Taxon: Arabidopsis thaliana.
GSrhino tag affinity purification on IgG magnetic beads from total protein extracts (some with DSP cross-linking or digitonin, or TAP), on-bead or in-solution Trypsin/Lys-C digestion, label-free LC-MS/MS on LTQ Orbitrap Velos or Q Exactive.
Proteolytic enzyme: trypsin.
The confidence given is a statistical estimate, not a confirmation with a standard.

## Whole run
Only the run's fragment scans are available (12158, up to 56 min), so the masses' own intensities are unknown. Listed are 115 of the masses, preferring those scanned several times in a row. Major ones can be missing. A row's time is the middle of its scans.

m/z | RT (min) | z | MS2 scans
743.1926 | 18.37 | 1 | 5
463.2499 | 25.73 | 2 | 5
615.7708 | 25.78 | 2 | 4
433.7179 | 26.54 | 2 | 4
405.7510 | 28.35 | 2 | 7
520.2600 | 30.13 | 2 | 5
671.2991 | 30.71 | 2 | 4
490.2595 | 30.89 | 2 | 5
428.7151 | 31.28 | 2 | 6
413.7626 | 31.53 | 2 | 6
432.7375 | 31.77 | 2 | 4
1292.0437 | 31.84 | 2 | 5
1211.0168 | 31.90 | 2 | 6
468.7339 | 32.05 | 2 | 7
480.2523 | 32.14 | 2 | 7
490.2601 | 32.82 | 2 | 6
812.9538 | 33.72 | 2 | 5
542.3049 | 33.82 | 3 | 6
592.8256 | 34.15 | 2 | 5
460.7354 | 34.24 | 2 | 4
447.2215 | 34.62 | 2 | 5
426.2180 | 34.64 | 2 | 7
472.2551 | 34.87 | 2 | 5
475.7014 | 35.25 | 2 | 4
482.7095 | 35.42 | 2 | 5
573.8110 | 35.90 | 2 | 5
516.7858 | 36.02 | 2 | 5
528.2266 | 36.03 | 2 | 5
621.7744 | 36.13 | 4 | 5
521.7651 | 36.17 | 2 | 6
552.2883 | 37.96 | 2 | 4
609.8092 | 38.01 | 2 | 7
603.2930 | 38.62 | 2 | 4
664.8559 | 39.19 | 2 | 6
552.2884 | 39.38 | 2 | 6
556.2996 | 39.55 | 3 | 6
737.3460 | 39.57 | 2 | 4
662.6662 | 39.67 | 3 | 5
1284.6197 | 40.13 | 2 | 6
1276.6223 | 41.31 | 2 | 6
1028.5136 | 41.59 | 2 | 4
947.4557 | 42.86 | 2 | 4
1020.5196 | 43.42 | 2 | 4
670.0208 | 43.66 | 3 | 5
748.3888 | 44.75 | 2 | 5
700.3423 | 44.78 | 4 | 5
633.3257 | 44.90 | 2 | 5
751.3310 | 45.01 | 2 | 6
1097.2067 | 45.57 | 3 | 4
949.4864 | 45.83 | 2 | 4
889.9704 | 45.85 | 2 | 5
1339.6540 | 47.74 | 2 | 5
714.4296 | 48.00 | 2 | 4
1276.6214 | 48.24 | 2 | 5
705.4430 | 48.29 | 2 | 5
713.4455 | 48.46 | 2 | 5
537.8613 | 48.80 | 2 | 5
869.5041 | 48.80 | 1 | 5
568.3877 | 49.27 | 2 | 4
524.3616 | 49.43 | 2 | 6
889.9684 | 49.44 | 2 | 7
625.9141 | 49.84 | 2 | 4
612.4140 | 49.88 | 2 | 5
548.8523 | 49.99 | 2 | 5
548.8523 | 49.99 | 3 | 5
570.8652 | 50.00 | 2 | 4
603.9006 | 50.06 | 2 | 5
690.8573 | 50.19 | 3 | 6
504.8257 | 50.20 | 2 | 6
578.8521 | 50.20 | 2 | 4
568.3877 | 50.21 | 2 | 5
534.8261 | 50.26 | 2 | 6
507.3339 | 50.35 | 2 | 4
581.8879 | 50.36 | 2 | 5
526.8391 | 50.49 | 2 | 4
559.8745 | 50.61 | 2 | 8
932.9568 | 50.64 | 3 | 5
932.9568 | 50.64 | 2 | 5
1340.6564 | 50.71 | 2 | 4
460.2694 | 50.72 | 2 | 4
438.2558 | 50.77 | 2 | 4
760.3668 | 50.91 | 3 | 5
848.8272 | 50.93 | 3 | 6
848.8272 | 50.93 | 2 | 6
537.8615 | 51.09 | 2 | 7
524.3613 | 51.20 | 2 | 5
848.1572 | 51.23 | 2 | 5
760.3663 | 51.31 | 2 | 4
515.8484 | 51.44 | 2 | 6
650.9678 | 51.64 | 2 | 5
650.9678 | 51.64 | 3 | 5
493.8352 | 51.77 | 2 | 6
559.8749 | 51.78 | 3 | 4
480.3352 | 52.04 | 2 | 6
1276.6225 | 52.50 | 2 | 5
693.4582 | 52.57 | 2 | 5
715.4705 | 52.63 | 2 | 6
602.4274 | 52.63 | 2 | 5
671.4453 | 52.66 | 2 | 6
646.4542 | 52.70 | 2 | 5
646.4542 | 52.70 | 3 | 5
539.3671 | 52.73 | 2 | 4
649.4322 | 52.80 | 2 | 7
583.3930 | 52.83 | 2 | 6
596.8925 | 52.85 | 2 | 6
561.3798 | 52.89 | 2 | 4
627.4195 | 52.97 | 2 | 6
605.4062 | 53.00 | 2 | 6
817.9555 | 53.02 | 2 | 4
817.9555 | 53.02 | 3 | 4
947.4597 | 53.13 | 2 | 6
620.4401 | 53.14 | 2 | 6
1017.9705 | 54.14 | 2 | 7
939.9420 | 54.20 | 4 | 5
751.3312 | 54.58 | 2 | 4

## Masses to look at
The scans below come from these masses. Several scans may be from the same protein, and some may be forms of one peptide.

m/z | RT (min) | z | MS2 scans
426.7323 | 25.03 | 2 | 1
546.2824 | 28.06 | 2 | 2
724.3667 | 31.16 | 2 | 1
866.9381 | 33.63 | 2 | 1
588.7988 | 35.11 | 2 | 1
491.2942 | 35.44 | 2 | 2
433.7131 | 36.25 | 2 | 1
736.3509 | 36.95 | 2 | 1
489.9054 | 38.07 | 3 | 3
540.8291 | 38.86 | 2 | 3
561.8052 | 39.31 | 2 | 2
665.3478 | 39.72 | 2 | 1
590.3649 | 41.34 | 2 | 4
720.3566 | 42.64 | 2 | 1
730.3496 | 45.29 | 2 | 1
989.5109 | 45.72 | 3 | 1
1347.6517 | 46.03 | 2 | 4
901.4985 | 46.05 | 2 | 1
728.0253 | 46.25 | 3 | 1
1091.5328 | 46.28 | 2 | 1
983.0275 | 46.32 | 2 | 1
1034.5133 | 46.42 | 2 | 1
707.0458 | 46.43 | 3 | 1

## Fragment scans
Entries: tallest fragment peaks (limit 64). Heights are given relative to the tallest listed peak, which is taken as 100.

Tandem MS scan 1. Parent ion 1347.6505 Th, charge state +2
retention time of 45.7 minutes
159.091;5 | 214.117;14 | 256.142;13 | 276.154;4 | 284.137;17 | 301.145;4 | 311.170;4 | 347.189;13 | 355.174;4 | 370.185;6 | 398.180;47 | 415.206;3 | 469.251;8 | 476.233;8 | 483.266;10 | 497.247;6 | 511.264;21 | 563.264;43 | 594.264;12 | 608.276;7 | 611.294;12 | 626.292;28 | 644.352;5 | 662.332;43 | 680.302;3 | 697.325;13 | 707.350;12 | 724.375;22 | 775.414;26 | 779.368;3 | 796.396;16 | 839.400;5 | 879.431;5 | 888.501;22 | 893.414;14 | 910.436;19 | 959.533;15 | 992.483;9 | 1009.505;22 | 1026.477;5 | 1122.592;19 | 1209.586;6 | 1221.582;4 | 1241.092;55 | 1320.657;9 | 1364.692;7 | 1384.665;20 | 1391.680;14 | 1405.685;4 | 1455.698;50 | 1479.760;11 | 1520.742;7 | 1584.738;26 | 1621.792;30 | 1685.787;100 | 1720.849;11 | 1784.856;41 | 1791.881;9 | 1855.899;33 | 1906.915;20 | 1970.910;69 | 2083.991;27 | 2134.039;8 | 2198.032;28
Identified fragments:
| m/z | ion |
|---|---|
| 276.154 | y2 +EK |
| 347.189 | y3 +A |
| 476.233 | y4 +E |
| 563.264 | y5 +S |
| 662.332 | y6 +V |
| 775.414 | y7 +I |
| 888.501 | y8 +L |
| 959.533 | y9 +A |
| 1122.592 | y10 +Y |
| 1384.665 | y12 +M[Oxidation]D |
| 1455.698 | y13 +A |
| 1584.738 | y14 +E |
| 1685.787 | y15 +T |
| 1784.856 | y16 +V |
| 1855.899 | y17 +A |
| 1970.910 | y18 +D |
| 2083.991 | y19 +I |
| 2198.032 | y20 +N |
| 1241.092 | y22^2+ +PW |
| 214.117 | b2 +VN |
| 311.170 | b3 +P |
| 497.247 | b4 +W |
| 611.294 | b5 +N |
| 724.375 | b6 +I |
| 839.400 | b7 +D |
| 910.436 | b8 +A |
| 1009.505 | b9 +V |
| 1320.657 | y12-64 |
| 1520.742 | y14-64 |
| 1621.792 | y15-64 |
| 1720.849 | y16-64 |
| 1791.881 | y17-64 |
| 1906.915 | y18-64 |
| 2134.039 | y20-64 |
| 594.264 | b5-17 |
| 707.350 | b6-17 |
| 893.414 | b8-17 |
| 992.483 | b9-17 |
| 1221.582 | b11-18 |
| 469.251 | a4 |
| 256.142 | internal PW-28 |
| 284.137 | internal PW |
| 398.180 | internal NPW |
| 511.264 | internal PWNI |
| 626.292 | internal PWNID |
| 697.325 | internal PWNIDA |
| 159.091 | immonium W |
Proposed peptide: VNPWNIDAVTEAM[Oxidation]DYALIVSEAEK
How sure: very high

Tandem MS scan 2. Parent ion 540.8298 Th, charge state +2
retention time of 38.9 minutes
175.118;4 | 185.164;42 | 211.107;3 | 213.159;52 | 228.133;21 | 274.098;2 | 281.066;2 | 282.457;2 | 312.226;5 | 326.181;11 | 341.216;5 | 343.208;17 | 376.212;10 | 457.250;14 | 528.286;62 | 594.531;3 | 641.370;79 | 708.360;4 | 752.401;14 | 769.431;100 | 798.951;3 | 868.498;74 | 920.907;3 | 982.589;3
Identified fragments:
| m/z | ion |
|---|---|
| 175.118 | y1 +R |
| 343.208 | y3 +PA |
| 457.250 | y4 +N |
| 528.286 | y5 +A |
| 641.370 | y6 +I |
| 769.431 | y7 +Q |
| 868.498 | y8 +V |
| 213.159 | b2 +VL |
| 312.226 | b3 +V |
| 326.181 | y3-17 |
| 752.401 | y7-17 |
| 185.164 | a2 |
| 228.133 | internal VQ |
| 341.216 | internal LVQ |
Proposed peptide: VLVQIANPAR
How sure: very high

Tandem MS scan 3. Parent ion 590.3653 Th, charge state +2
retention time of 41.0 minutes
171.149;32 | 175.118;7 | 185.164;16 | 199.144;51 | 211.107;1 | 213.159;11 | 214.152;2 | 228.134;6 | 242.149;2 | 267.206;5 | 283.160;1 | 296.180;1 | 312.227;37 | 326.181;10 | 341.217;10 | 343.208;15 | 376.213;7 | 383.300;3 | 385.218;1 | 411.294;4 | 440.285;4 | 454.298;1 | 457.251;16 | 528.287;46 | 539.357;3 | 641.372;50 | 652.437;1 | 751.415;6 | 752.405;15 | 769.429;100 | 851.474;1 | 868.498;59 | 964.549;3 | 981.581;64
Relative to scan 2, this peptide measures about 99.07 Da heavier. Recurring here: that scan's y1, y3, y4, y5, y6, y7 and y8. Moved by the same mass: that scan's b2 to 312.227 (b3 here), b3 to 411.294 (b4 here).
Identified fragments:
| m/z | ion |
|---|---|
| 175.118 | y1 +R |
| 343.208 | y3 +PA |
| 457.251 | y4 +N |
| 528.287 | y5 +A |
| 641.372 | y6 +I |
| 769.429 | y7 +Q |
| 385.218 | y7^2+ |
| 868.498 | y8 +V |
| 981.581 | y9 +L |
| 199.144 | b2 +VV |
| 312.227 | b3 +L |
| 411.294 | b4 +V |
| 539.357 | b5 +Q |
| 652.437 | b6 +I |
| 326.181 | y3-17 |
| 752.405 | y7-17 |
| 851.474 | y8-17 |
| 964.549 | y9-17 |
| 171.149 | a2 |
| 383.300 | a4 |
| 185.164 | internal VL-28 |
| 213.159 | internal VL |
| 228.134 | internal VQ |
| 242.149 | internal QI |
| 341.217 | internal LVQ |
| 440.285 | internal VLVQ |
| 454.298 | internal LVQI |
Proposed peptide: VVLVQIANPAR
How sure: very high

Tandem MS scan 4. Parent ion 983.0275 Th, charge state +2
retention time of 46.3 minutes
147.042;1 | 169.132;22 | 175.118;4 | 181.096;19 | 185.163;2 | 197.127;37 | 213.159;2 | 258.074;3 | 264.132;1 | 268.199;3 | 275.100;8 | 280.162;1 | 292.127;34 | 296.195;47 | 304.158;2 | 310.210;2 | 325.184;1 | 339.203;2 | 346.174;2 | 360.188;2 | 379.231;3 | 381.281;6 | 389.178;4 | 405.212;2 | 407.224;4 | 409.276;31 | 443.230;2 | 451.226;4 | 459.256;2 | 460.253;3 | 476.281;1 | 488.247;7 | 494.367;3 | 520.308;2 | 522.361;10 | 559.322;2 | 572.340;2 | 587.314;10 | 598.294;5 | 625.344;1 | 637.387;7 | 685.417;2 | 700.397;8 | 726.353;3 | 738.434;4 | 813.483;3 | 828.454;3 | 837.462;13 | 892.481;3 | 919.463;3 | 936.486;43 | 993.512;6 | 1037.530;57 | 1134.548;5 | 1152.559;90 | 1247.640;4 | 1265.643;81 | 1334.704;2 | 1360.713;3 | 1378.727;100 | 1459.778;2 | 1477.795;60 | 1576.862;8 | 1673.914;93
Identified fragments:
| m/z | ion |
|---|---|
| 175.118 | y1 +R |
| 304.158 | y2 +E |
| 451.226 | y3 +F |
| 598.294 | y4 +F |
| 726.353 | y5 +Q |
| 936.486 | y7 +PL |
| 1037.530 | y8 +T |
| 1152.559 | y9 +D |
| 1265.643 | y10 +I |
| 1378.727 | y11 +L |
| 1477.795 | y12 +V |
| 1576.862 | y13 +V |
| 1673.914 | y14 +P |
| 837.462 | y14^2+ |
| 292.127 | b2 +YQ |
| 389.178 | b3 +P |
| 488.247 | b4 +V |
| 587.314 | b5 +V |
| 700.397 | b6 +L |
| 813.483 | b7 +I |
| 919.463 | y7-17 |
| 1134.548 | y9-18 |
| 1247.640 | y10-18 |
| 1360.713 | y11-18 |
| 1459.778 | y12-18 |
| 828.454 | y14-18^2+ |
| 892.481 | y15-18^2+ |
| 275.100 | b2-17 |
| 264.132 | a2 |
| 460.253 | a4 |
| 559.322 | a5 |
| 169.132 | internal PV-28 |
| 185.163 | internal VL-28 |
| 197.127 | internal PV |
| 213.159 | internal VL |
| 296.195 | internal PVV |
| 325.184 | internal QPV |
| 339.203 | internal PLQ |
| 409.276 | internal PVVL |
| 522.361 | internal PVVLI |
| 637.387 | internal PVVLID |
Proposed peptide: YQPVVLIDTPLQFFER
How sure: very high

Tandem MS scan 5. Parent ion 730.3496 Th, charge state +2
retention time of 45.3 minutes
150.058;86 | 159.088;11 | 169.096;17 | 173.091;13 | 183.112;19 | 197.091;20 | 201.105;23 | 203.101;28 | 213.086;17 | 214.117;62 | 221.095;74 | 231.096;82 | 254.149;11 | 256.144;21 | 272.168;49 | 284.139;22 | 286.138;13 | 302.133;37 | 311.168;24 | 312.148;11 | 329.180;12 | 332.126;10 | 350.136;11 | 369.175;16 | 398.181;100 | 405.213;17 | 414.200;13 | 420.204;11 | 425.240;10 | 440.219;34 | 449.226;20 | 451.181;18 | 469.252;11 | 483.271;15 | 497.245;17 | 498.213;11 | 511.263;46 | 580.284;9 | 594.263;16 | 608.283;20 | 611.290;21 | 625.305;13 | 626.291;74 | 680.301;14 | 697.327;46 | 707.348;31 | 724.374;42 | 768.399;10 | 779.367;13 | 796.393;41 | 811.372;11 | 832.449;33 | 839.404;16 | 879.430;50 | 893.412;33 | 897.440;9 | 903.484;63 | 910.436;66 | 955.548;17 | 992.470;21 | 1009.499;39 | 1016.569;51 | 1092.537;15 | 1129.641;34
Relative to scan 1, this peptide measures about 1234.60 Da lighter. Recurring here: that scan's b2, b3, b4, b5, b6, b7, b8 and b9. Moved by the same mass: that scan's y12 to 150.058 (y1 here), y13 to 221.095 (y2 here), y14 to 350.136 (y3 here), y15 to 451.181 (y4 here).
Identified fragments:
| m/z | ion |
|---|---|
| 150.058 | y1 +M |
| 221.095 | y2 +A |
| 350.136 | y3 +E |
| 451.181 | y4 +T |
| 214.117 | b2 +VN |
| 311.168 | b3 +P |
| 497.245 | b4 +W |
| 611.290 | b5 +N |
| 724.374 | b6 +I |
| 839.404 | b7 +D |
| 910.436 | b8 +A |
| 1009.499 | b9 +V |
| 332.126 | y3-18 |
| 197.091 | b2-17 |
| 594.263 | b5-17 |
| 707.348 | b6-17 |
| 893.412 | b8-17 |
| 992.470 | b9-17 |
| 1092.537 | b10-18 |
| 469.252 | a4 |
| 286.138 | internal DAV |
| 302.133 | internal TEA |
| 398.181 | internal NPW |
| 511.263 | internal PWNI |
| 626.291 | internal PWNID |
| 697.327 | internal PWNIDA |
| 159.088 | immonium W |
Proposed peptide: VNPWNIDAVTEAM
How sure: very high

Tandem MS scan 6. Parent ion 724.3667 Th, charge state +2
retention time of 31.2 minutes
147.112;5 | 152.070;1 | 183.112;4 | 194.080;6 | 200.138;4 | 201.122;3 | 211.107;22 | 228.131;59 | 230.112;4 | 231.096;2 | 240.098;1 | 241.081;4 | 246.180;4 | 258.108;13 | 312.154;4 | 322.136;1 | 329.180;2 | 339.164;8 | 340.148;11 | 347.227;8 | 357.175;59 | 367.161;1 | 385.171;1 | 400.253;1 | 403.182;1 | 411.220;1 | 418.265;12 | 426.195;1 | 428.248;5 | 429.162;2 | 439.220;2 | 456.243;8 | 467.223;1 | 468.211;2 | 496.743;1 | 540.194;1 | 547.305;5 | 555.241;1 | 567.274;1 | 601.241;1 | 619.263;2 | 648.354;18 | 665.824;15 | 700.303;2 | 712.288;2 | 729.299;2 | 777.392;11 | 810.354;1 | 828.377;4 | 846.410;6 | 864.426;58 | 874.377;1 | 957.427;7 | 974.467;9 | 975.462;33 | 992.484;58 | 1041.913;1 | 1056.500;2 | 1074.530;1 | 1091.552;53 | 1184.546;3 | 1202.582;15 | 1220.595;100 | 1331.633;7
Identified fragments:
| m/z | ion |
|---|---|
| 147.112 | y1 +K |
| 246.180 | y2 +V |
| 347.227 | y3 +T |
| 418.265 | y4 +A |
| 547.305 | y5 +E |
| 648.354 | y6 +T |
| 777.392 | y7 +E |
| 864.426 | y8 +S |
| 992.484 | y9 +Q |
| 496.743 | y9^2+ |
| 1091.552 | y10 +V |
| 1220.595 | y11 +E |
| 228.131 | b2 +VQ |
| 357.175 | b3 +E |
| 456.243 | b4 +V |
| 400.253 | y4-18 |
| 846.410 | y8-18 |
| 974.467 | y9-18 |
| 975.462 | y9-17 |
| 1074.530 | y10-17 |
| 1202.582 | y11-18 |
| 1331.633 | y12-17 |
| 665.824 | y12-18^2+ |
| 211.107 | b2-17 |
| 339.164 | b3-18 |
| 340.148 | b3-17 |
| 439.220 | b4-17 |
| 567.274 | b5-17 |
| 1184.546 | b11-18 |
| 200.138 | a2 |
| 329.180 | a3 |
| 428.248 | a4 |
| 183.112 | internal TV-18 |
| 201.122 | internal TV |
| 230.112 | internal QE-28 |
| 231.096 | internal ET |
| 240.098 | internal QE-18 |
| 258.108 | internal QE |
| 403.182 | internal TEAT |
Proposed peptide: VQEVQSETEATVK
How sure: very high

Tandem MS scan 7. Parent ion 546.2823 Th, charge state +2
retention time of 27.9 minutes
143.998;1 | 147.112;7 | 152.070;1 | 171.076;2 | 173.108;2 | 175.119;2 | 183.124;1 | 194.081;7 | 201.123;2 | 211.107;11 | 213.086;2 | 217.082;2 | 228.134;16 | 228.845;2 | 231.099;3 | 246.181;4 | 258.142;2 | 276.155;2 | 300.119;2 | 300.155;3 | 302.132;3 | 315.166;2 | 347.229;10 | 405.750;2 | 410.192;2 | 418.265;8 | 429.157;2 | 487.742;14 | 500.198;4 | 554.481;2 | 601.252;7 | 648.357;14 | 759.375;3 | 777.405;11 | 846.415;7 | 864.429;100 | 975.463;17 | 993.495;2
Compared with scan 6, the neutral mass is about 356.17 Da lighter. Shared peaks include scan 6's b2, y1, y2, y3, y4, y6, y7 and y8.
Identified fragments:
| m/z | ion |
|---|---|
| 147.112 | y1 +K |
| 246.181 | y2 +V |
| 347.229 | y3 +T |
| 418.265 | y4 +A |
| 648.357 | y6 +TE |
| 777.405 | y7 +E |
| 864.429 | y8 +S |
| 228.134 | b2 +VQ |
| 315.166 | b3 +S |
| 846.415 | y8-18 |
| 975.463 | y9-17 |
| 487.742 | y9-18^2+ |
| 211.107 | b2-17 |
| 201.123 | internal TV |
| 213.086 | internal ET-18 |
| 217.082 | internal SE |
| 231.099 | internal ET |
| 302.132 | internal TEA |
Proposed peptide: VQSETEATVK
How sure: very high

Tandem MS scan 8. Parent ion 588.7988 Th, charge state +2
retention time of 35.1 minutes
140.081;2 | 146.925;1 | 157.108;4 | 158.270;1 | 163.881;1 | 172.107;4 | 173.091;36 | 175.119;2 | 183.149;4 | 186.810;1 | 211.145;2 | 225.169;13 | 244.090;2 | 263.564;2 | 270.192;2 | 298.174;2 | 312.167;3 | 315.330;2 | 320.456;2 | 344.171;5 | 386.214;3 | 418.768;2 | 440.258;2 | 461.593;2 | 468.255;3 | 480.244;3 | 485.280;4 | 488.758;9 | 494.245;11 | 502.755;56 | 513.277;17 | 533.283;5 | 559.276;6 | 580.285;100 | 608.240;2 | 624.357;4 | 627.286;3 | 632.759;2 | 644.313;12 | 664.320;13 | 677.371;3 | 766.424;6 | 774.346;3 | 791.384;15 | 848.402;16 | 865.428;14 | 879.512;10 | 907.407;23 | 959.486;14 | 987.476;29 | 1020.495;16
Identified fragments:
| m/z | ion |
|---|---|
| 173.091 | y2 +PG |
| 386.214 | y4 +GR |
| 533.283 | y5 +F |
| 664.320 | y6 +M |
| 907.407 | y8 +NE |
| 1020.495 | y9 +I |
| 270.192 | b2 +RI |
| 513.277 | b4 +NE |
| 644.313 | b5 +M |
| 791.384 | b6 +F |
| 848.402 | b7 +G |
| 502.755 | b8^2+ +R |
| 312.167 | y3-17 |
| 627.286 | b5-17 |
| 774.346 | b6-17 |
| 987.476 | b8-17 |
| 494.245 | b8-17^2+ |
| 485.280 | a4 |
| 580.285 | p-17^2+ |
| 244.090 | internal NE |
Proposed peptide: RINEMFGRPG
How sure: very high

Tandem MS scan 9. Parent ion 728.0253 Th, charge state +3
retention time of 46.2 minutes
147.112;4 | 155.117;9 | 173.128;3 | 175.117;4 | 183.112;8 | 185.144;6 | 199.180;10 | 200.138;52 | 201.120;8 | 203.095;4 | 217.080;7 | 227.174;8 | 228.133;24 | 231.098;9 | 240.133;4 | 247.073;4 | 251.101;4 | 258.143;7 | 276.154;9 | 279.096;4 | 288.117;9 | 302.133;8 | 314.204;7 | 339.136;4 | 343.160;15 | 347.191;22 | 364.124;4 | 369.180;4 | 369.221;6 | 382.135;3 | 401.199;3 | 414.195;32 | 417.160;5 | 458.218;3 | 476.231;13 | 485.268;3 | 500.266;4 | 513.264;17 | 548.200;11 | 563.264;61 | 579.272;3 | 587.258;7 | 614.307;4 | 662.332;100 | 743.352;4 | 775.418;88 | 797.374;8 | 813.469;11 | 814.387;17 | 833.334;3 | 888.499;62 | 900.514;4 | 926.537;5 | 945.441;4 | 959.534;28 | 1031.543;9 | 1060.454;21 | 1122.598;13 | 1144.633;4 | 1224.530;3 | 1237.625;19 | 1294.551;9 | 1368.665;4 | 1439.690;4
Against scan 1, the neutral mass is about 512.23 Da lighter. Recurring here: that scan's y3, y4, y5, y6, y7, y8, y9 and y10.
Identified fragments:
| m/z | ion |
|---|---|
| 147.112 | y1 +K |
| 276.154 | y2 +E |
| 347.191 | y3 +A |
| 476.231 | y4 +E |
| 563.264 | y5 +S |
| 662.332 | y6 +V |
| 775.418 | y7 +I |
| 888.499 | y8 +L |
| 959.534 | y9 +A |
| 1122.598 | y10 +Y |
| 1237.625 | y11 +D |
| 1368.665 | y12 +M |
| 1439.690 | y13 +A |
| 228.133 | b2 +NI |
| 343.160 | b3 +D |
| 414.195 | b4 +A |
| 513.264 | b5 +V |
| 614.307 | b6 +T |
| 743.352 | b7 +E |
| 814.387 | b8 +A |
| 1060.454 | b10 +MD |
| 1294.551 | b12 +YA |
| 258.143 | y2-18 |
| 458.218 | y4-18 |
| 200.138 | a2 |
| 485.268 | a5 |
| 173.128 | internal VT-28 |
| 183.112 | internal VT-18 |
| 199.180 | internal LI-28 |
| 201.120 | internal VT |
| 217.080 | internal SE |
| 227.174 | internal LI |
| 231.098 | internal TE |
| 247.073 | internal MD |
| 251.101 | internal DY-28 |
| 279.096 | internal DY |
| 288.117 | internal SEA |
| 302.133 | internal TEA |
| 401.199 | internal AVTE |
| 417.160 | internal SEAE |
Proposed peptide: NIDAVTEAMDYALIVSEAEK
How sure: very high

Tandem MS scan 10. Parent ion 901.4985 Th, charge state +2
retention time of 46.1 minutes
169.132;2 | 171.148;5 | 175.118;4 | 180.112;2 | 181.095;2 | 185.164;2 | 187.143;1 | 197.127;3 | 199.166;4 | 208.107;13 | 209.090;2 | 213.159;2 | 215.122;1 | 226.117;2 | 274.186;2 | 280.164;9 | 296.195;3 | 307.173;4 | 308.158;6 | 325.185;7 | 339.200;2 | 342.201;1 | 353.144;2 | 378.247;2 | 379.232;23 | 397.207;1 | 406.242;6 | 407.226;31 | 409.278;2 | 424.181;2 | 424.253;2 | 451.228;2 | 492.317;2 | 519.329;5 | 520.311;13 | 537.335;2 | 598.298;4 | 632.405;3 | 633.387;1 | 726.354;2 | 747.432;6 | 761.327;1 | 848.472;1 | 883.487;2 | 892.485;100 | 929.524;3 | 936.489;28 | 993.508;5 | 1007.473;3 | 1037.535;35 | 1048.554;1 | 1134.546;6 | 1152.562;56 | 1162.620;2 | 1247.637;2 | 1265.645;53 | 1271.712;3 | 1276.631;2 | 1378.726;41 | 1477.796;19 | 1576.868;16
Compared with scan 4, the neutral mass is about 163.06 Da lighter. Recurring here: that scan's y5, y7, y8, y9, y10, y11, y12 and y13. Moved by the same mass: scan 4's b3 to 226.117 (b2 here), b4 to 325.185 (b3 here), b5 to 424.253 (b4 here), b6 to 537.335 (b5 here).
Identified fragments:
| m/z | ion |
|---|---|
| 175.118 | y1 +R |
| 451.228 | y3 +FE |
| 598.298 | y4 +F |
| 726.354 | y5 +Q |
| 936.489 | y7 +PL |
| 1037.535 | y8 +T |
| 1152.562 | y9 +D |
| 1265.645 | y10 +I |
| 1378.726 | y11 +L |
| 1477.796 | y12 +V |
| 1576.868 | y13 +V |
| 226.117 | b2 +QP |
| 325.185 | b3 +V |
| 424.253 | b4 +V |
| 537.335 | b5 +L |
| 1134.546 | y9-18 |
| 1247.637 | y10-18 |
| 208.107 | b2-18 |
| 209.090 | b2-17 |
| 307.173 | b3-18 |
| 308.158 | b3-17 |
| 406.242 | b4-18 |
| 407.226 | b4-17 |
| 519.329 | b5-18 |
| 520.311 | b5-17 |
| 632.405 | b6-18 |
| 747.432 | b7-18 |
| 892.485 | p-18^2+ |
| 169.132 | internal PV-28 |
| 185.164 | internal VL-28 |
| 197.127 | internal PV |
| 213.159 | internal VL |
| 296.195 | internal PVV |
| 339.200 | internal PLQ |
| 342.201 | internal LID |
| 409.278 | internal PVVL |
Proposed peptide: QPVVLIDTPLQFFER
How sure: very high

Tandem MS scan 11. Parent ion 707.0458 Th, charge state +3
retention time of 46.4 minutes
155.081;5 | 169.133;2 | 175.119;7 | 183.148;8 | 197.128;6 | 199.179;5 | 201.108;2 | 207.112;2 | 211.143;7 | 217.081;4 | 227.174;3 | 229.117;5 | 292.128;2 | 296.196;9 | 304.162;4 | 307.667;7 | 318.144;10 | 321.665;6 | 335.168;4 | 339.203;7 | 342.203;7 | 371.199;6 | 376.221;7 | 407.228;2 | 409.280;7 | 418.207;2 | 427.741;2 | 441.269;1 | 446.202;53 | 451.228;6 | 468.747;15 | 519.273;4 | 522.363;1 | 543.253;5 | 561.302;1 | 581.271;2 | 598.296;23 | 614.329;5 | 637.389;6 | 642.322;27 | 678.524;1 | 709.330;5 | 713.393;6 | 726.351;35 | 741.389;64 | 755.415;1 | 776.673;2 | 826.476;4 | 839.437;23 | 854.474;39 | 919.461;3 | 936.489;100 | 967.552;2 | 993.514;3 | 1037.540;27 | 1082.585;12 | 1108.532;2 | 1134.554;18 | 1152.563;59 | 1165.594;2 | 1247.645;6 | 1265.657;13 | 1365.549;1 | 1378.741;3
Relative to scan 4, the neutral mass is about 154.08 Da heavier. Shared peaks include scan 4's y3, y4, y5, y7, y8, y9, y10 and y11. Moved by the same mass: that scan's b2 to 446.202 (b4 here), b3 to 543.253 (b5 here), b4 to 642.322 (b6 here), b5 to 741.389 (b7 here), b6 to 854.474 (b8 here).
Identified fragments:
| m/z | ion |
|---|---|
| 175.119 | y1 +R |
| 304.162 | y2 +E |
| 451.228 | y3 +F |
| 598.296 | y4 +F |
| 726.351 | y5 +Q |
| 839.437 | y6 +L |
| 936.489 | y7 +P |
| 468.747 | y7^2+ |
| 1037.540 | y8 +T |
| 519.273 | y8^2+ |
| 1152.563 | y9 +D |
| 1265.657 | y10 +I |
| 1378.741 | y11 +L |
| 155.081 | b2 +PG |
| 318.144 | b3 +Y |
| 446.202 | b4 +Q |
| 543.253 | b5 +P |
| 642.322 | b6 +V |
| 741.389 | b7 +V |
| 854.474 | b8 +L |
| 967.552 | b9 +I |
| 1082.585 | b10 +D |
| 581.271 | y4-17 |
| 709.330 | y5-17 |
| 919.461 | y7-17 |
| 1134.554 | y9-18 |
| 1247.645 | y10-18 |
| 418.207 | a4 |
| 614.329 | a6 |
| 713.393 | a7 |
| 826.476 | a8 |
| 169.133 | internal PV-28 |
| 183.148 | internal PL-28 |
| 197.128 | internal PV |
| 199.179 | internal LI-28 |
| 211.143 | internal PL |
| 217.081 | internal DT |
| 227.174 | internal LI |
| 229.117 | internal ID |
| 292.128 | internal YQ |
| 296.196 | internal PVV |
| 339.203 | internal PLQ |
| 342.203 | internal LID |
| 409.280 | internal PVVL |
| 441.269 | internal VLID |
| 522.363 | internal PVVLI |
| 637.389 | internal PVVLID |
Proposed peptide: PGYQPVVLIDTPLQFFER
How sure: very high

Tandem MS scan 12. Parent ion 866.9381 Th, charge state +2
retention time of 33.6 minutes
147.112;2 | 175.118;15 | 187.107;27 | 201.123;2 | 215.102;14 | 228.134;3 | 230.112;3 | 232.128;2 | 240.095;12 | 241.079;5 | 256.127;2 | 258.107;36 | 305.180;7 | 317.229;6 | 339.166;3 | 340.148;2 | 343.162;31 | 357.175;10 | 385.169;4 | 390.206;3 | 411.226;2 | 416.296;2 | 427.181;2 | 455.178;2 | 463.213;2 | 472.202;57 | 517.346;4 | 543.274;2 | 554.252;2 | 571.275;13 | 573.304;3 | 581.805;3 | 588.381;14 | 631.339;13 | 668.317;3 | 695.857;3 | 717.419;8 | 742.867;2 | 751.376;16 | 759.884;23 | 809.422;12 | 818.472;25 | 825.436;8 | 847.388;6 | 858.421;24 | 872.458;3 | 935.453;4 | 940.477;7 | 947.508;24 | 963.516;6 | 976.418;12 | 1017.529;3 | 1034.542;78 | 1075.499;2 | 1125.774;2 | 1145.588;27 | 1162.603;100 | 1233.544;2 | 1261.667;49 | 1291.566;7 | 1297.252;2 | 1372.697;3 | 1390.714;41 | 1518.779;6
Identified fragments:
| m/z | ion |
|---|---|
| 175.118 | y1 +R |
| 317.229 | y2 +K[Methyl] |
| 416.296 | y3 +V |
| 517.346 | y4 +T |
| 588.381 | y5 +A |
| 717.419 | y6 +E |
| 818.472 | y7 +T |
| 947.508 | y8 +E |
| 1034.542 | y9 +S |
| 1162.603 | y10 +Q |
| 581.805 | y10^2+ |
| 1261.667 | y11 +V |
| 631.339 | y11^2+ |
| 1390.714 | y12 +E |
| 695.857 | y12^2+ |
| 1518.779 | y13 +Q |
| 759.884 | y13^2+ |
| 809.422 | y14^2+ +V |
| 215.102 | b2 +DV |
| 343.162 | b3 +Q |
| 472.202 | b4 +E |
| 571.275 | b5 +V |
| 1017.529 | y9-17 |
| 1145.588 | y10-17 |
| 1372.697 | y12-18 |
| 751.376 | y13-17^2+ |
| 455.178 | b4-17 |
| 554.252 | b5-17 |
| 187.107 | a2 |
| 543.274 | a5 |
| 858.421 | p-17^2+ |
| 201.123 | internal TV |
| 228.134 | internal VQ |
| 230.112 | internal QE-28 |
| 240.095 | internal QE-18 |
| 258.107 | internal QE |
| 339.166 | internal VQE-18 |
| 357.175 | internal VQE |
Proposed peptide: DVQEVQSETEATVK[Methyl]R
How sure: high

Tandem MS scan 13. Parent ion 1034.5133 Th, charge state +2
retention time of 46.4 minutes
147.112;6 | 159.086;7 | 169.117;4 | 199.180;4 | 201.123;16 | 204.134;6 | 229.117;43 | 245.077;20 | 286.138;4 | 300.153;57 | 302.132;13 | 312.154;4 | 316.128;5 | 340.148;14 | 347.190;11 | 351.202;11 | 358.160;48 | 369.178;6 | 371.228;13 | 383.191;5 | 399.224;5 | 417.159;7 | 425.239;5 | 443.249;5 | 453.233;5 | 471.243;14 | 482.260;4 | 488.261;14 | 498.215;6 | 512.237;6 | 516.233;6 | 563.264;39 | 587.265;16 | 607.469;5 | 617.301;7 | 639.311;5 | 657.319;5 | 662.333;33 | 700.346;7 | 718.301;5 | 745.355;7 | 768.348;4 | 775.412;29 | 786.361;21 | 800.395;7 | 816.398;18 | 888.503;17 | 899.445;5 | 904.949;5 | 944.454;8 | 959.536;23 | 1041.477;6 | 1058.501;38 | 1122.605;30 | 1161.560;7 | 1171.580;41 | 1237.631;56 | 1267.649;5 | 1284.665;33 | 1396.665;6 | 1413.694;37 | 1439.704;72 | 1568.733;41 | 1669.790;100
Compared with scan 9, the neutral mass is about 114.04 Da lighter. Recurring here: that scan's y5, y6, y7, y8, y9, y10, y11 and y13. Shifted by that mass: scan 9's b3 to 229.117 (b2 here), b4 to 300.153 (b3 here), b5 to 399.224 (b4 here), b8 to 700.346 (b7 here).
Identified fragments:
| m/z | ion |
|---|---|
| 147.112 | y1 +K |
| 347.190 | y3 +AE |
| 563.264 | y5 +SE |
| 662.333 | y6 +V |
| 775.412 | y7 +I |
| 888.503 | y8 +L |
| 959.536 | y9 +A |
| 1122.605 | y10 +Y |
| 1237.631 | y11 +D |
| 1439.704 | y13 +AM |
| 1568.733 | y14 +E |
| 1669.790 | y15 +T |
| 229.117 | b2 +ID |
| 300.153 | b3 +A |
| 399.224 | b4 +V |
| 700.346 | b7 +TEA |
| 482.260 | b5-18 |
| 201.123 | a2 |
| 371.228 | a4 |
| 286.138 | internal DAV |
| 302.132 | internal TEA |
| 417.159 | internal SEAE |
Proposed peptide: IDAVTEAMDYALIVSEAEK
How sure: very high

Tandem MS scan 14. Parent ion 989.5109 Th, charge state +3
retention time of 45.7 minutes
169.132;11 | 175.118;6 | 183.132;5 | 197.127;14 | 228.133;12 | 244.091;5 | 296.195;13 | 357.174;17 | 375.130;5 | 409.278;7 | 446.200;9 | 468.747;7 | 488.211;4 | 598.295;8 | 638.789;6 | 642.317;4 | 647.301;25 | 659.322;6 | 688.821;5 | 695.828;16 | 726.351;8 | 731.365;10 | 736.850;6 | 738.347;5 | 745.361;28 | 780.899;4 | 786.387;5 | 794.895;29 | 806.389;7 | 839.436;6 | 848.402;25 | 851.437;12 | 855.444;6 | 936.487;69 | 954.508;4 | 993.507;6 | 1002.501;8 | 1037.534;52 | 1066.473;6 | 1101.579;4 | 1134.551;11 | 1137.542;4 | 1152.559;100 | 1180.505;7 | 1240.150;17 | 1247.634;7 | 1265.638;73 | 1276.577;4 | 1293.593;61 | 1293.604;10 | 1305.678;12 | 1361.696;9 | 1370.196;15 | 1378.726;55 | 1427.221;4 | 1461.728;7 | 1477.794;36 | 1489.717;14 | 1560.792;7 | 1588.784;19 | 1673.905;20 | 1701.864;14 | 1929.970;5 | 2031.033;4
Against scan 11, the neutral mass is about 847.40 Da heavier. Shared peaks include that scan's y5, y6, y7, y7^2+, y8, y9, y10 and y11. Moved by the same mass: that scan's b4 to 1293.604 (b11 here), b6 to 1489.717 (b13 here), b7 to 1588.784 (b14 here), b8 to 1701.864 (b15 here), b10 to 1929.970 (b17 here).
Identified fragments:
| m/z | ion |
|---|---|
| 175.118 | y1 +R |
| 598.295 | y4 +FFE |
| 726.351 | y5 +Q |
| 839.436 | y6 +L |
| 936.487 | y7 +P |
| 468.747 | y7^2+ |
| 1037.534 | y8 +T |
| 1152.559 | y9 +D |
| 1265.638 | y10 +I |
| 1378.726 | y11 +L |
| 1477.794 | y12 +V |
| 1673.905 | y14 +PV |
| 1240.150 | y21^2+ |
| 1305.678 | y22^2+ +M |
| 1370.196 | y23^2+ +E |
| 1427.221 | y24^2+ +N |
| 228.133 | b2 +IN |
| 357.174 | b3 +E |
| 488.211 | b4 +M |
| 848.402 | b7 +FGR |
| 1293.604 | b11 |
| 647.301 | b11^2+ |
| 695.828 | b12^2+ +P |
| 1489.717 | b13 +V |
| 745.361 | b13^2+ |
| 1588.784 | b14 +V |
| 794.895 | b14^2+ |
| 1701.864 | b15 +L |
| 851.437 | b15^2+ |
| 1929.970 | b17 +ID |
| 2031.033 | b18 +T |
| 1134.551 | y9-18 |
| 1247.634 | y10-18 |
| 1361.696 | y11-17 |
| 1276.577 | b11-17 |
| 638.789 | b11-17^2+ |
| 736.850 | b13-17^2+ |
| 786.387 | b14-17^2+ |
| 1461.728 | a13 |
| 1560.792 | a14 |
| 169.132 | internal PV-28 |
| 197.127 | internal PV |
| 244.091 | internal NE |
| 296.195 | internal PVV |
| 375.130 | internal NEM |
| 409.278 | internal PVVL |
| 446.200 | internal PGYQ |
| 642.317 | internal PGYQPV |
Proposed peptide: INEMFGRPGYQPVVLIDTPLQFFER
How sure: very high

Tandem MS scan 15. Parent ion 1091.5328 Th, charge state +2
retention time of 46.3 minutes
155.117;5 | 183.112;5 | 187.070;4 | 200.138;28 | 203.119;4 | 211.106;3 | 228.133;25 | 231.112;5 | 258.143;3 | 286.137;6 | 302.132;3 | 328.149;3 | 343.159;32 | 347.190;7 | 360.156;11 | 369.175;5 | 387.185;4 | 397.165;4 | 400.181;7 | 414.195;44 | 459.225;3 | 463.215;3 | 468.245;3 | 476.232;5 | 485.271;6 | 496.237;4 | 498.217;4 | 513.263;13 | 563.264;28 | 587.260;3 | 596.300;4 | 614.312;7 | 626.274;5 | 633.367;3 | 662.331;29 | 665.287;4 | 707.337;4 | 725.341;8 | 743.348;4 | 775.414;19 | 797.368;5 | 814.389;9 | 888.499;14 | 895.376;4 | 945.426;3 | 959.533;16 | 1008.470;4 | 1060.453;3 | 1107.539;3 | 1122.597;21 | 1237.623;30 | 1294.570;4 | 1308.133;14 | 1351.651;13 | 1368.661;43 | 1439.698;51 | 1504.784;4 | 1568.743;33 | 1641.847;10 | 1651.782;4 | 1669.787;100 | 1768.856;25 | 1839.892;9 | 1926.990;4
Same neutral mass as scan 9, in a different charge state and at about the same time. The peaks in common include scan 9's y6, y7, y8, y9, y10, y11, y12 and y13.
Identified fragments:
| m/z | ion |
|---|---|
| 347.190 | y3 +AEK |
| 476.232 | y4 +E |
| 563.264 | y5 +S |
| 662.331 | y6 +V |
| 775.414 | y7 +I |
| 888.499 | y8 +L |
| 959.533 | y9 +A |
| 1122.597 | y10 +Y |
| 1237.623 | y11 +D |
| 1368.661 | y12 +M |
| 1439.698 | y13 +A |
| 1568.743 | y14 +E |
| 1669.787 | y15 +T |
| 1768.856 | y16 +V |
| 1839.892 | y17 +A |
| 228.133 | b2 +NI |
| 343.159 | b3 +D |
| 414.195 | b4 +A |
| 513.263 | b5 +V |
| 614.312 | b6 +T |
| 743.348 | b7 +E |
| 814.389 | b8 +A |
| 945.426 | b9 +M |
| 1060.453 | b10 +D |
| 258.143 | y2-18 |
| 1651.782 | y15-18 |
| 211.106 | b2-17 |
| 397.165 | b4-17 |
| 496.237 | b5-17 |
| 596.300 | b6-18 |
| 725.341 | b7-18 |
| 797.368 | b8-17 |
| 200.138 | a2 |
| 485.271 | a5 |
| 187.070 | internal DA |
| 286.137 | internal DAV |
| 302.132 | internal TEA |
| 387.185 | internal DAVT |
| 463.215 | internal DYAL |
Proposed peptide: NIDAVTEAMDYALIVSEAEK
How sure: very high

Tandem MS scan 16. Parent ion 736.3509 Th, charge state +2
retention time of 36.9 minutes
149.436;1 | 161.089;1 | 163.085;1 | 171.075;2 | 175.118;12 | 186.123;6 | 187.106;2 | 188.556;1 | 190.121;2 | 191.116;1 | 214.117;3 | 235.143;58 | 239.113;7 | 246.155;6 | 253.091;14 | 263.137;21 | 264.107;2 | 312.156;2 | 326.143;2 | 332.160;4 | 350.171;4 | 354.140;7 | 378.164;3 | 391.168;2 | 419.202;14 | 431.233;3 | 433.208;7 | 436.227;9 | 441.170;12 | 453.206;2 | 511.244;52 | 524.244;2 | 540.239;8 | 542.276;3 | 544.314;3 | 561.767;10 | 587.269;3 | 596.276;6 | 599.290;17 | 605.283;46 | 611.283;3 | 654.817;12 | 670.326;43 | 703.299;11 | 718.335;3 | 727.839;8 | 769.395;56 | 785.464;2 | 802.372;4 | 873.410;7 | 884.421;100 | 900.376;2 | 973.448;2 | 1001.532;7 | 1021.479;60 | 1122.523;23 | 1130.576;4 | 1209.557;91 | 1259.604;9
Identified fragments:
| m/z | ion |
|---|---|
| 175.118 | y1 +R |
| 246.155 | y2 +A |
| 436.227 | y3 +W[Trp->Kynurenin] |
| 599.290 | y4 +Y |
| 670.326 | y5 +A |
| 769.395 | y6 +V |
| 884.421 | y7 +D |
| 1021.479 | y8 +H |
| 511.244 | y8^2+ |
| 1122.523 | y9 +T |
| 561.767 | y9^2+ |
| 1209.557 | y10 +S |
| 605.283 | y10^2+ |
| 654.817 | y11^2+ +V |
| 263.137 | b2 +YV |
| 350.171 | b3 +S |
| 703.299 | b6 +THD |
| 802.372 | b7 +V |
| 873.410 | b8 +A |
| 419.202 | y3-17 |
| 596.276 | y10-18^2+ |
| 332.160 | b3-18 |
| 433.208 | b4-18 |
| 235.143 | a2 |
| 727.839 | p-17^2+ |
| 187.106 | internal VS |
| 239.113 | internal TH |
| 253.091 | internal HD |
| 326.143 | internal STH |
| 354.140 | internal YW[Trp->Kynurenin] |
| 441.170 | internal STHD |
| 453.206 | internal THDV |
| 524.244 | internal VAYW[Trp->Kynurenin] |
Proposed peptide: YVSTHDVAYW[Trp->Kynurenin]AR
How sure: high

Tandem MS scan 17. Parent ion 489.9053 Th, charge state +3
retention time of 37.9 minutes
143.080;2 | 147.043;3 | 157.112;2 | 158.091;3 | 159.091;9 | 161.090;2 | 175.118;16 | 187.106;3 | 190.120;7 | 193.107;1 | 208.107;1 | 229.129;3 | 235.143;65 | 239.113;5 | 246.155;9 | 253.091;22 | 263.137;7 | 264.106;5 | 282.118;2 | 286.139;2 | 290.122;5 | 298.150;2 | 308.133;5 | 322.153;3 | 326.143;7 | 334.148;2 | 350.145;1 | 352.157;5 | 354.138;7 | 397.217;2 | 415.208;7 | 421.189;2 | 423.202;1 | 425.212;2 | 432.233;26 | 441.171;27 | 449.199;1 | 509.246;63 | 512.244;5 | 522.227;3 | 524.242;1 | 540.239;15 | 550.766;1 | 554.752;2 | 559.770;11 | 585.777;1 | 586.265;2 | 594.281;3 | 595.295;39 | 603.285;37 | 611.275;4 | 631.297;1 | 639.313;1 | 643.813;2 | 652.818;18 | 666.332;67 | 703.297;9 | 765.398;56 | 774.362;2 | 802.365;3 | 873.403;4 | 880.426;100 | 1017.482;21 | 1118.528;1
Against scan 16, the neutral mass is about 3.99 Da lighter. The peaks in common include scan 16's b2, b6, b7, b8, y1 and y2. Shifted by that mass: that scan's y3 to 432.233, y4 to 595.295, y5 to 666.332, y6 to 765.398, y7 to 880.426.
Identified fragments:
| m/z | ion |
|---|---|
| 175.118 | y1 +R |
| 246.155 | y2 +A |
| 432.233 | y3 +W |
| 595.295 | y4 +Y |
| 298.150 | y4^2+ |
| 666.332 | y5 +A |
| 765.398 | y6 +V |
| 880.426 | y7 +D |
| 1017.482 | y8 +H |
| 509.246 | y8^2+ |
| 1118.528 | y9 +T |
| 559.770 | y9^2+ |
| 603.285 | y10^2+ +S |
| 652.818 | y11^2+ +V |
| 263.137 | b2 +YV |
| 703.297 | b6 |
| 352.157 | b6^2+ |
| 802.365 | b7 +V |
| 873.403 | b8 +A |
| 158.091 | y1-17 |
| 229.129 | y2-17 |
| 415.208 | y3-17 |
| 208.107 | y3-17^2+ |
| 550.766 | y9-18^2+ |
| 594.281 | y10-18^2+ |
| 643.813 | y11-18^2+ |
| 235.143 | a2 |
| 187.106 | internal VS |
| 239.113 | internal TH |
| 253.091 | internal HD |
| 286.139 | internal DVA |
| 308.133 | internal STH-18 |
| 322.153 | internal YW-28 |
| 326.143 | internal STH |
| 350.145 | internal YW |
| 354.138 | internal THD |
| 425.212 | internal VSTH |
| 441.171 | internal STHD |
| 449.199 | internal DVAY |
| 159.091 | immonium W |
Proposed peptide: YVSTHDVAYWAR
How sure: very high

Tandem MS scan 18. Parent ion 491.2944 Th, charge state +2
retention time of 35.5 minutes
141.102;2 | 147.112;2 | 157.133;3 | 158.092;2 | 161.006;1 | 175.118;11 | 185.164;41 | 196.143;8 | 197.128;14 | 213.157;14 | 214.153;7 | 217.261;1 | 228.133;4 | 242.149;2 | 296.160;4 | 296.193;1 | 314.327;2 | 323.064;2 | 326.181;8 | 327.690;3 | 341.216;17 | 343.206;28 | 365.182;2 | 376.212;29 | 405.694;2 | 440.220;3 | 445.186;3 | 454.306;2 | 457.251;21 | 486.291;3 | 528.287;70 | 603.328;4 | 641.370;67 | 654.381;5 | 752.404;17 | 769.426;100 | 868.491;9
Compared with scan 2, this peptide measures about 99.07 Da lighter. The peaks in common include scan 2's y1, y3, y4, y5, y6, y7 and y8. Shifted by that mass: scan 2's b3 to 213.157 (b2 here).
Identified fragments:
| m/z | ion |
|---|---|
| 175.118 | y1 +R |
| 343.206 | y3 +PA |
| 457.251 | y4 +N |
| 528.287 | y5 +A |
| 641.370 | y6 +I |
| 769.426 | y7 +Q |
| 868.491 | y8 +V |
| 213.157 | b2 +LV |
| 341.216 | b3 +Q |
| 454.306 | b4 +I |
| 158.092 | y1-17 |
| 326.181 | y3-17 |
| 440.220 | y4-17 |
| 752.404 | y7-17 |
| 185.164 | a2 |
| 214.153 | internal QI-28 |
| 228.133 | internal VQ |
| 242.149 | internal QI |
Proposed peptide: LVQIANPAR
How sure: very high

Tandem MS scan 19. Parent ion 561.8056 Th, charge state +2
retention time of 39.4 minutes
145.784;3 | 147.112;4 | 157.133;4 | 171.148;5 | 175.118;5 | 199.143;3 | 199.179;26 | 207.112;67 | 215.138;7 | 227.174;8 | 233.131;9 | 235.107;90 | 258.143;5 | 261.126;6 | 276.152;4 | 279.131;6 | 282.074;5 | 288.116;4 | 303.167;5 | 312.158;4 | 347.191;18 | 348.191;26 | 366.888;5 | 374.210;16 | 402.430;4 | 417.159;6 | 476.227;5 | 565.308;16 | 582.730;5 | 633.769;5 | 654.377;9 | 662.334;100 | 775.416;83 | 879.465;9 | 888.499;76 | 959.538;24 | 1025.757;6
Compared with scan 13, the neutral mass is about 945.42 Da lighter. Shared peaks include that scan's y1, y3, y6, y7, y8 and y9.
Identified fragments:
| m/z | ion |
|---|---|
| 147.112 | y1 +K |
| 276.152 | y2 +E |
| 347.191 | y3 +A |
| 662.334 | y6 +VSE |
| 775.416 | y7 +I |
| 888.499 | y8 +L |
| 959.538 | y9 +A |
| 235.107 | b2 +YA |
| 348.191 | b3 +L |
| 258.143 | y2-18 |
| 207.112 | a2 |
| 199.179 | internal LI-28 |
| 227.174 | internal LI |
| 288.116 | internal SEA |
| 417.159 | internal SEAE |
Proposed peptide: YALIVSEAEK
How sure: very high

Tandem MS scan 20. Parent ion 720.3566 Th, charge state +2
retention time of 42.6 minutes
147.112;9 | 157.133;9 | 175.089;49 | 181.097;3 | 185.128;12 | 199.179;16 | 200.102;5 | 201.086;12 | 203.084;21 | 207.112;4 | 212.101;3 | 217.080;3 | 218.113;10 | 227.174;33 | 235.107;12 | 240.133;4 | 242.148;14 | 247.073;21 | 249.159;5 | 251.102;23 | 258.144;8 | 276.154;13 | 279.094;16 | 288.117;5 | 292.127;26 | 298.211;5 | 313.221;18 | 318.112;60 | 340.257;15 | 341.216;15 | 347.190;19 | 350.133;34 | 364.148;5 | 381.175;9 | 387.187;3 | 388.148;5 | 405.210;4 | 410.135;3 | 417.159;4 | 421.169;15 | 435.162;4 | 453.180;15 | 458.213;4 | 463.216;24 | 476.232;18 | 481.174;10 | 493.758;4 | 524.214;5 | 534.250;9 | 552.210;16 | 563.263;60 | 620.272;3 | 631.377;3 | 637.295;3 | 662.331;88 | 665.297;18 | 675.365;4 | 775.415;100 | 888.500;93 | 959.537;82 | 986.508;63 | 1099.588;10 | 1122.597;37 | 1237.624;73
Relative to scan 19, this peptide measures about 317.10 Da heavier. The peaks in common include that scan's y1, y2, y3, y6, y7, y8 and y9. Shifted by that mass: scan 19's b2 to 552.210 (b5 here), b3 to 665.297 (b6 here).
Identified fragments:
| m/z | ion |
|---|---|
| 147.112 | y1 +K |
| 276.154 | y2 +E |
| 347.190 | y3 +A |
| 476.232 | y4 +E |
| 563.263 | y5 +S |
| 662.331 | y6 +V |
| 775.415 | y7 +I |
| 888.500 | y8 +L |
| 959.537 | y9 +A |
| 1122.597 | y10 +Y |
| 1237.624 | y11 +D |
| 203.084 | b2 +AM |
| 318.112 | b3 +D |
| 481.174 | b4 +Y |
| 552.210 | b5 +A |
| 665.297 | b6 +L |
| 258.144 | y2-18 |
| 175.089 | a2 |
| 453.180 | a4 |
| 524.214 | a5 |
| 637.295 | a6 |
| 157.133 | internal AL-28 |
| 185.128 | internal AL |
| 199.179 | internal LI-28 |
| 201.086 | internal EA |
| 207.112 | internal YA-28 |
| 217.080 | internal SE |
| 227.174 | internal LI |
| 235.107 | internal YA |
| 247.073 | internal MD |
| 251.102 | internal DY-28 |
| 279.094 | internal DY |
| 288.117 | internal SEA |
| 298.211 | internal ALI |
| 350.133 | internal DYA |
| 387.187 | internal VSEA |
| 410.135 | internal MDY |
| 417.159 | internal SEAE |
| 463.216 | internal DYAL |
Proposed peptide: AMDYALIVSEAEK
How sure: very high

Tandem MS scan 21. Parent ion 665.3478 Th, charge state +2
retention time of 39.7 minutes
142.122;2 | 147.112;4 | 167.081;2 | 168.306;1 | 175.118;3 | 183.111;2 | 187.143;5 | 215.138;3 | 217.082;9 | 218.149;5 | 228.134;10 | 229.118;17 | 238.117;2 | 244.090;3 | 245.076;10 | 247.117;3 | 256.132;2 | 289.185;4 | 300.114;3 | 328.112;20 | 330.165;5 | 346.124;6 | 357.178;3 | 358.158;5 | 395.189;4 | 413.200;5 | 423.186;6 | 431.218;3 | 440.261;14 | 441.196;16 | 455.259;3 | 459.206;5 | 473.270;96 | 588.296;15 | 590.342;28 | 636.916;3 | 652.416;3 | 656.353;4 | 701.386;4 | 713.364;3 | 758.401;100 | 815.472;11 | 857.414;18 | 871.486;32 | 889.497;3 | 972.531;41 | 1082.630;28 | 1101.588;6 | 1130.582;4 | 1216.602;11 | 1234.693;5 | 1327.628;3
Identified fragments:
| m/z | ion |
|---|---|
| 147.112 | y1 +K |
| 218.149 | y2 +A |
| 289.185 | y3 +A |
| 473.270 | y5 +PS |
| 588.296 | y6 +D |
| 701.386 | y7 +L |
| 758.401 | y8 +G |
| 871.486 | y9 +I |
| 972.531 | y10 +T |
| 1216.602 | y12 +N[Deamidated]E |
| 229.118 | b2 +LN[Deamidated] |
| 358.158 | b3 +E |
| 459.206 | b4 +T |
| 857.414 | b8 |
| 455.259 | y5-18 |
| 441.196 | b4-18 |
| 330.165 | a3 |
| 187.143 | internal TI-28 |
| 215.138 | internal TI |
| 217.082 | internal N[Deamidated]E-28 |
| 245.076 | internal N[Deamidated]E |
| 328.112 | internal N[Deamidated]ET-18 |
| 346.124 | internal N[Deamidated]ET |
| 413.200 | internal LDPS |
Proposed peptide: LN[Deamidated]ETIGLDPSAAK
How sure: very high

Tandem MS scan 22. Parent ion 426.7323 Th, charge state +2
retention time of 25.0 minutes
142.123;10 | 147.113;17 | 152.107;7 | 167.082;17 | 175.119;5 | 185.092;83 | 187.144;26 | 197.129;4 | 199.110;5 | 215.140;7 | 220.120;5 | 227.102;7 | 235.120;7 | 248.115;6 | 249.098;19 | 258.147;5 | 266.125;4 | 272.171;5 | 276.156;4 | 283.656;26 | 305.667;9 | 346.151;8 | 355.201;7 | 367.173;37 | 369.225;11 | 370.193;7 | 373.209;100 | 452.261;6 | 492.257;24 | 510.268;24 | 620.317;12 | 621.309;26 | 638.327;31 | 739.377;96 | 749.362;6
Identified fragments:
| m/z | ion |
|---|---|
| 147.113 | y1 +K |
| 276.156 | y2 +E |
| 373.209 | y3 +P |
| 510.268 | y4 +H |
| 638.327 | y5 +Q |
| 739.377 | y6 +T |
| 370.193 | y6^2+ |
| 215.140 | b2 +LT |
| 258.147 | y2-18 |
| 355.201 | y3-18 |
| 492.257 | y4-18 |
| 620.317 | y5-18 |
| 197.129 | b2-18 |
| 187.144 | a2 |
| 199.110 | internal PE-28 |
| 227.102 | internal PE |
| 235.120 | internal HP |
| 266.125 | internal QH |
| 367.173 | internal TQH |
Proposed peptide: LTQHPEK
How sure: very high

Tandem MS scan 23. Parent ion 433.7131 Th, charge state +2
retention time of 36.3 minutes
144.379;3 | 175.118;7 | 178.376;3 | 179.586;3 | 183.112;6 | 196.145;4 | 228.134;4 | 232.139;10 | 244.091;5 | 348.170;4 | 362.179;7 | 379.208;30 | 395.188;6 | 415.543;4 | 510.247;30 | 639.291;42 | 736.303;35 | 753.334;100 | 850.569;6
Identified fragments:
| m/z | ion |
|---|---|
| 175.118 | y1 +R |
| 232.139 | y2 +G |
| 379.208 | y3 +F |
| 510.247 | y4 +M |
| 639.291 | y5 +E |
| 753.334 | y6 +N |
| 228.134 | b2 +IN |
| 362.179 | y3-17 |
| 736.303 | y6-17 |
| 244.091 | internal NE |
Proposed peptide: INEMFGR
How sure: very high

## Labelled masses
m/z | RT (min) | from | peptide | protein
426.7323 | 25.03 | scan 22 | LTQHPEK | TPS5
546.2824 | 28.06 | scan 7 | VQSETEATVK | TPS5
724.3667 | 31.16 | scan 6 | VQEVQSETEATVK | TPS5
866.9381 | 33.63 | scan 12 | DVQEVQSETEATVK[Methyl]R | TPS5
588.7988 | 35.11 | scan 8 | RINEMFGRPG | TPS5
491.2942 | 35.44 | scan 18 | LVQIANPAR | TPS5 (or a close relative)
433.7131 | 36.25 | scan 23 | INEMFGR | TPS5
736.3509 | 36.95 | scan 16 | YVSTHDVAYW[Trp->Kynurenin]AR | TPS5
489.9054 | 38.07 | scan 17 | YVSTHDVAYWAR | TPS5
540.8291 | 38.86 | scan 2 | VLVQIANPAR | TPS5 (or a close relative)
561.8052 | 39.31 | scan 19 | YALIVSEAEK | TPS5
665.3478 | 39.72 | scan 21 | LN[Deamidated]ETIGLDPSAAK | TPS5
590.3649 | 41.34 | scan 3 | VVLVQIANPAR | TPS5 (or a close relative)
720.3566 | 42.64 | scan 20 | AMDYALIVSEAEK | TPS5
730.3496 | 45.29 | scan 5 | VNPWNIDAVTEAM | TPS5
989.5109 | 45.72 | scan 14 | INEMFGRPGYQPVVLIDTPLQFFER | TPS5
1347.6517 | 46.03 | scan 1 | VNPWNIDAVTEAM[Oxidation]DYALIVSEAEK | TPS5
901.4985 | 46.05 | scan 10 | QPVVLIDTPLQFFER | TPS5
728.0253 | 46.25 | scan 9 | NIDAVTEAMDYALIVSEAEK | TPS5
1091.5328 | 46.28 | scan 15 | NIDAVTEAMDYALIVSEAEK | TPS5
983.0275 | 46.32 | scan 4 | YQPVVLIDTPLQFFER | TPS5
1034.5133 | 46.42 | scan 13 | IDAVTEAMDYALIVSEAEK | TPS5
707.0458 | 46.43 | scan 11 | PGYQPVVLIDTPLQFFER | TPS5

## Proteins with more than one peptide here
- Scans 1, 2, 3, 4, 5, 6, 7, 8, 9, 10, 11, 12, 13, 14, 15, 16, 17, 18, 19, 20, 21, 22 and 23: 21 peptides of Alpha,alpha-trehalose-phosphate synthase [UDP-forming] 5 (TPS5, O23617). These scans cover residues 360-366, 370-380, 385-424, 460-472, 494-517 and 527-538 of its 862 residues. 3 of the peptides could also come from a close relative.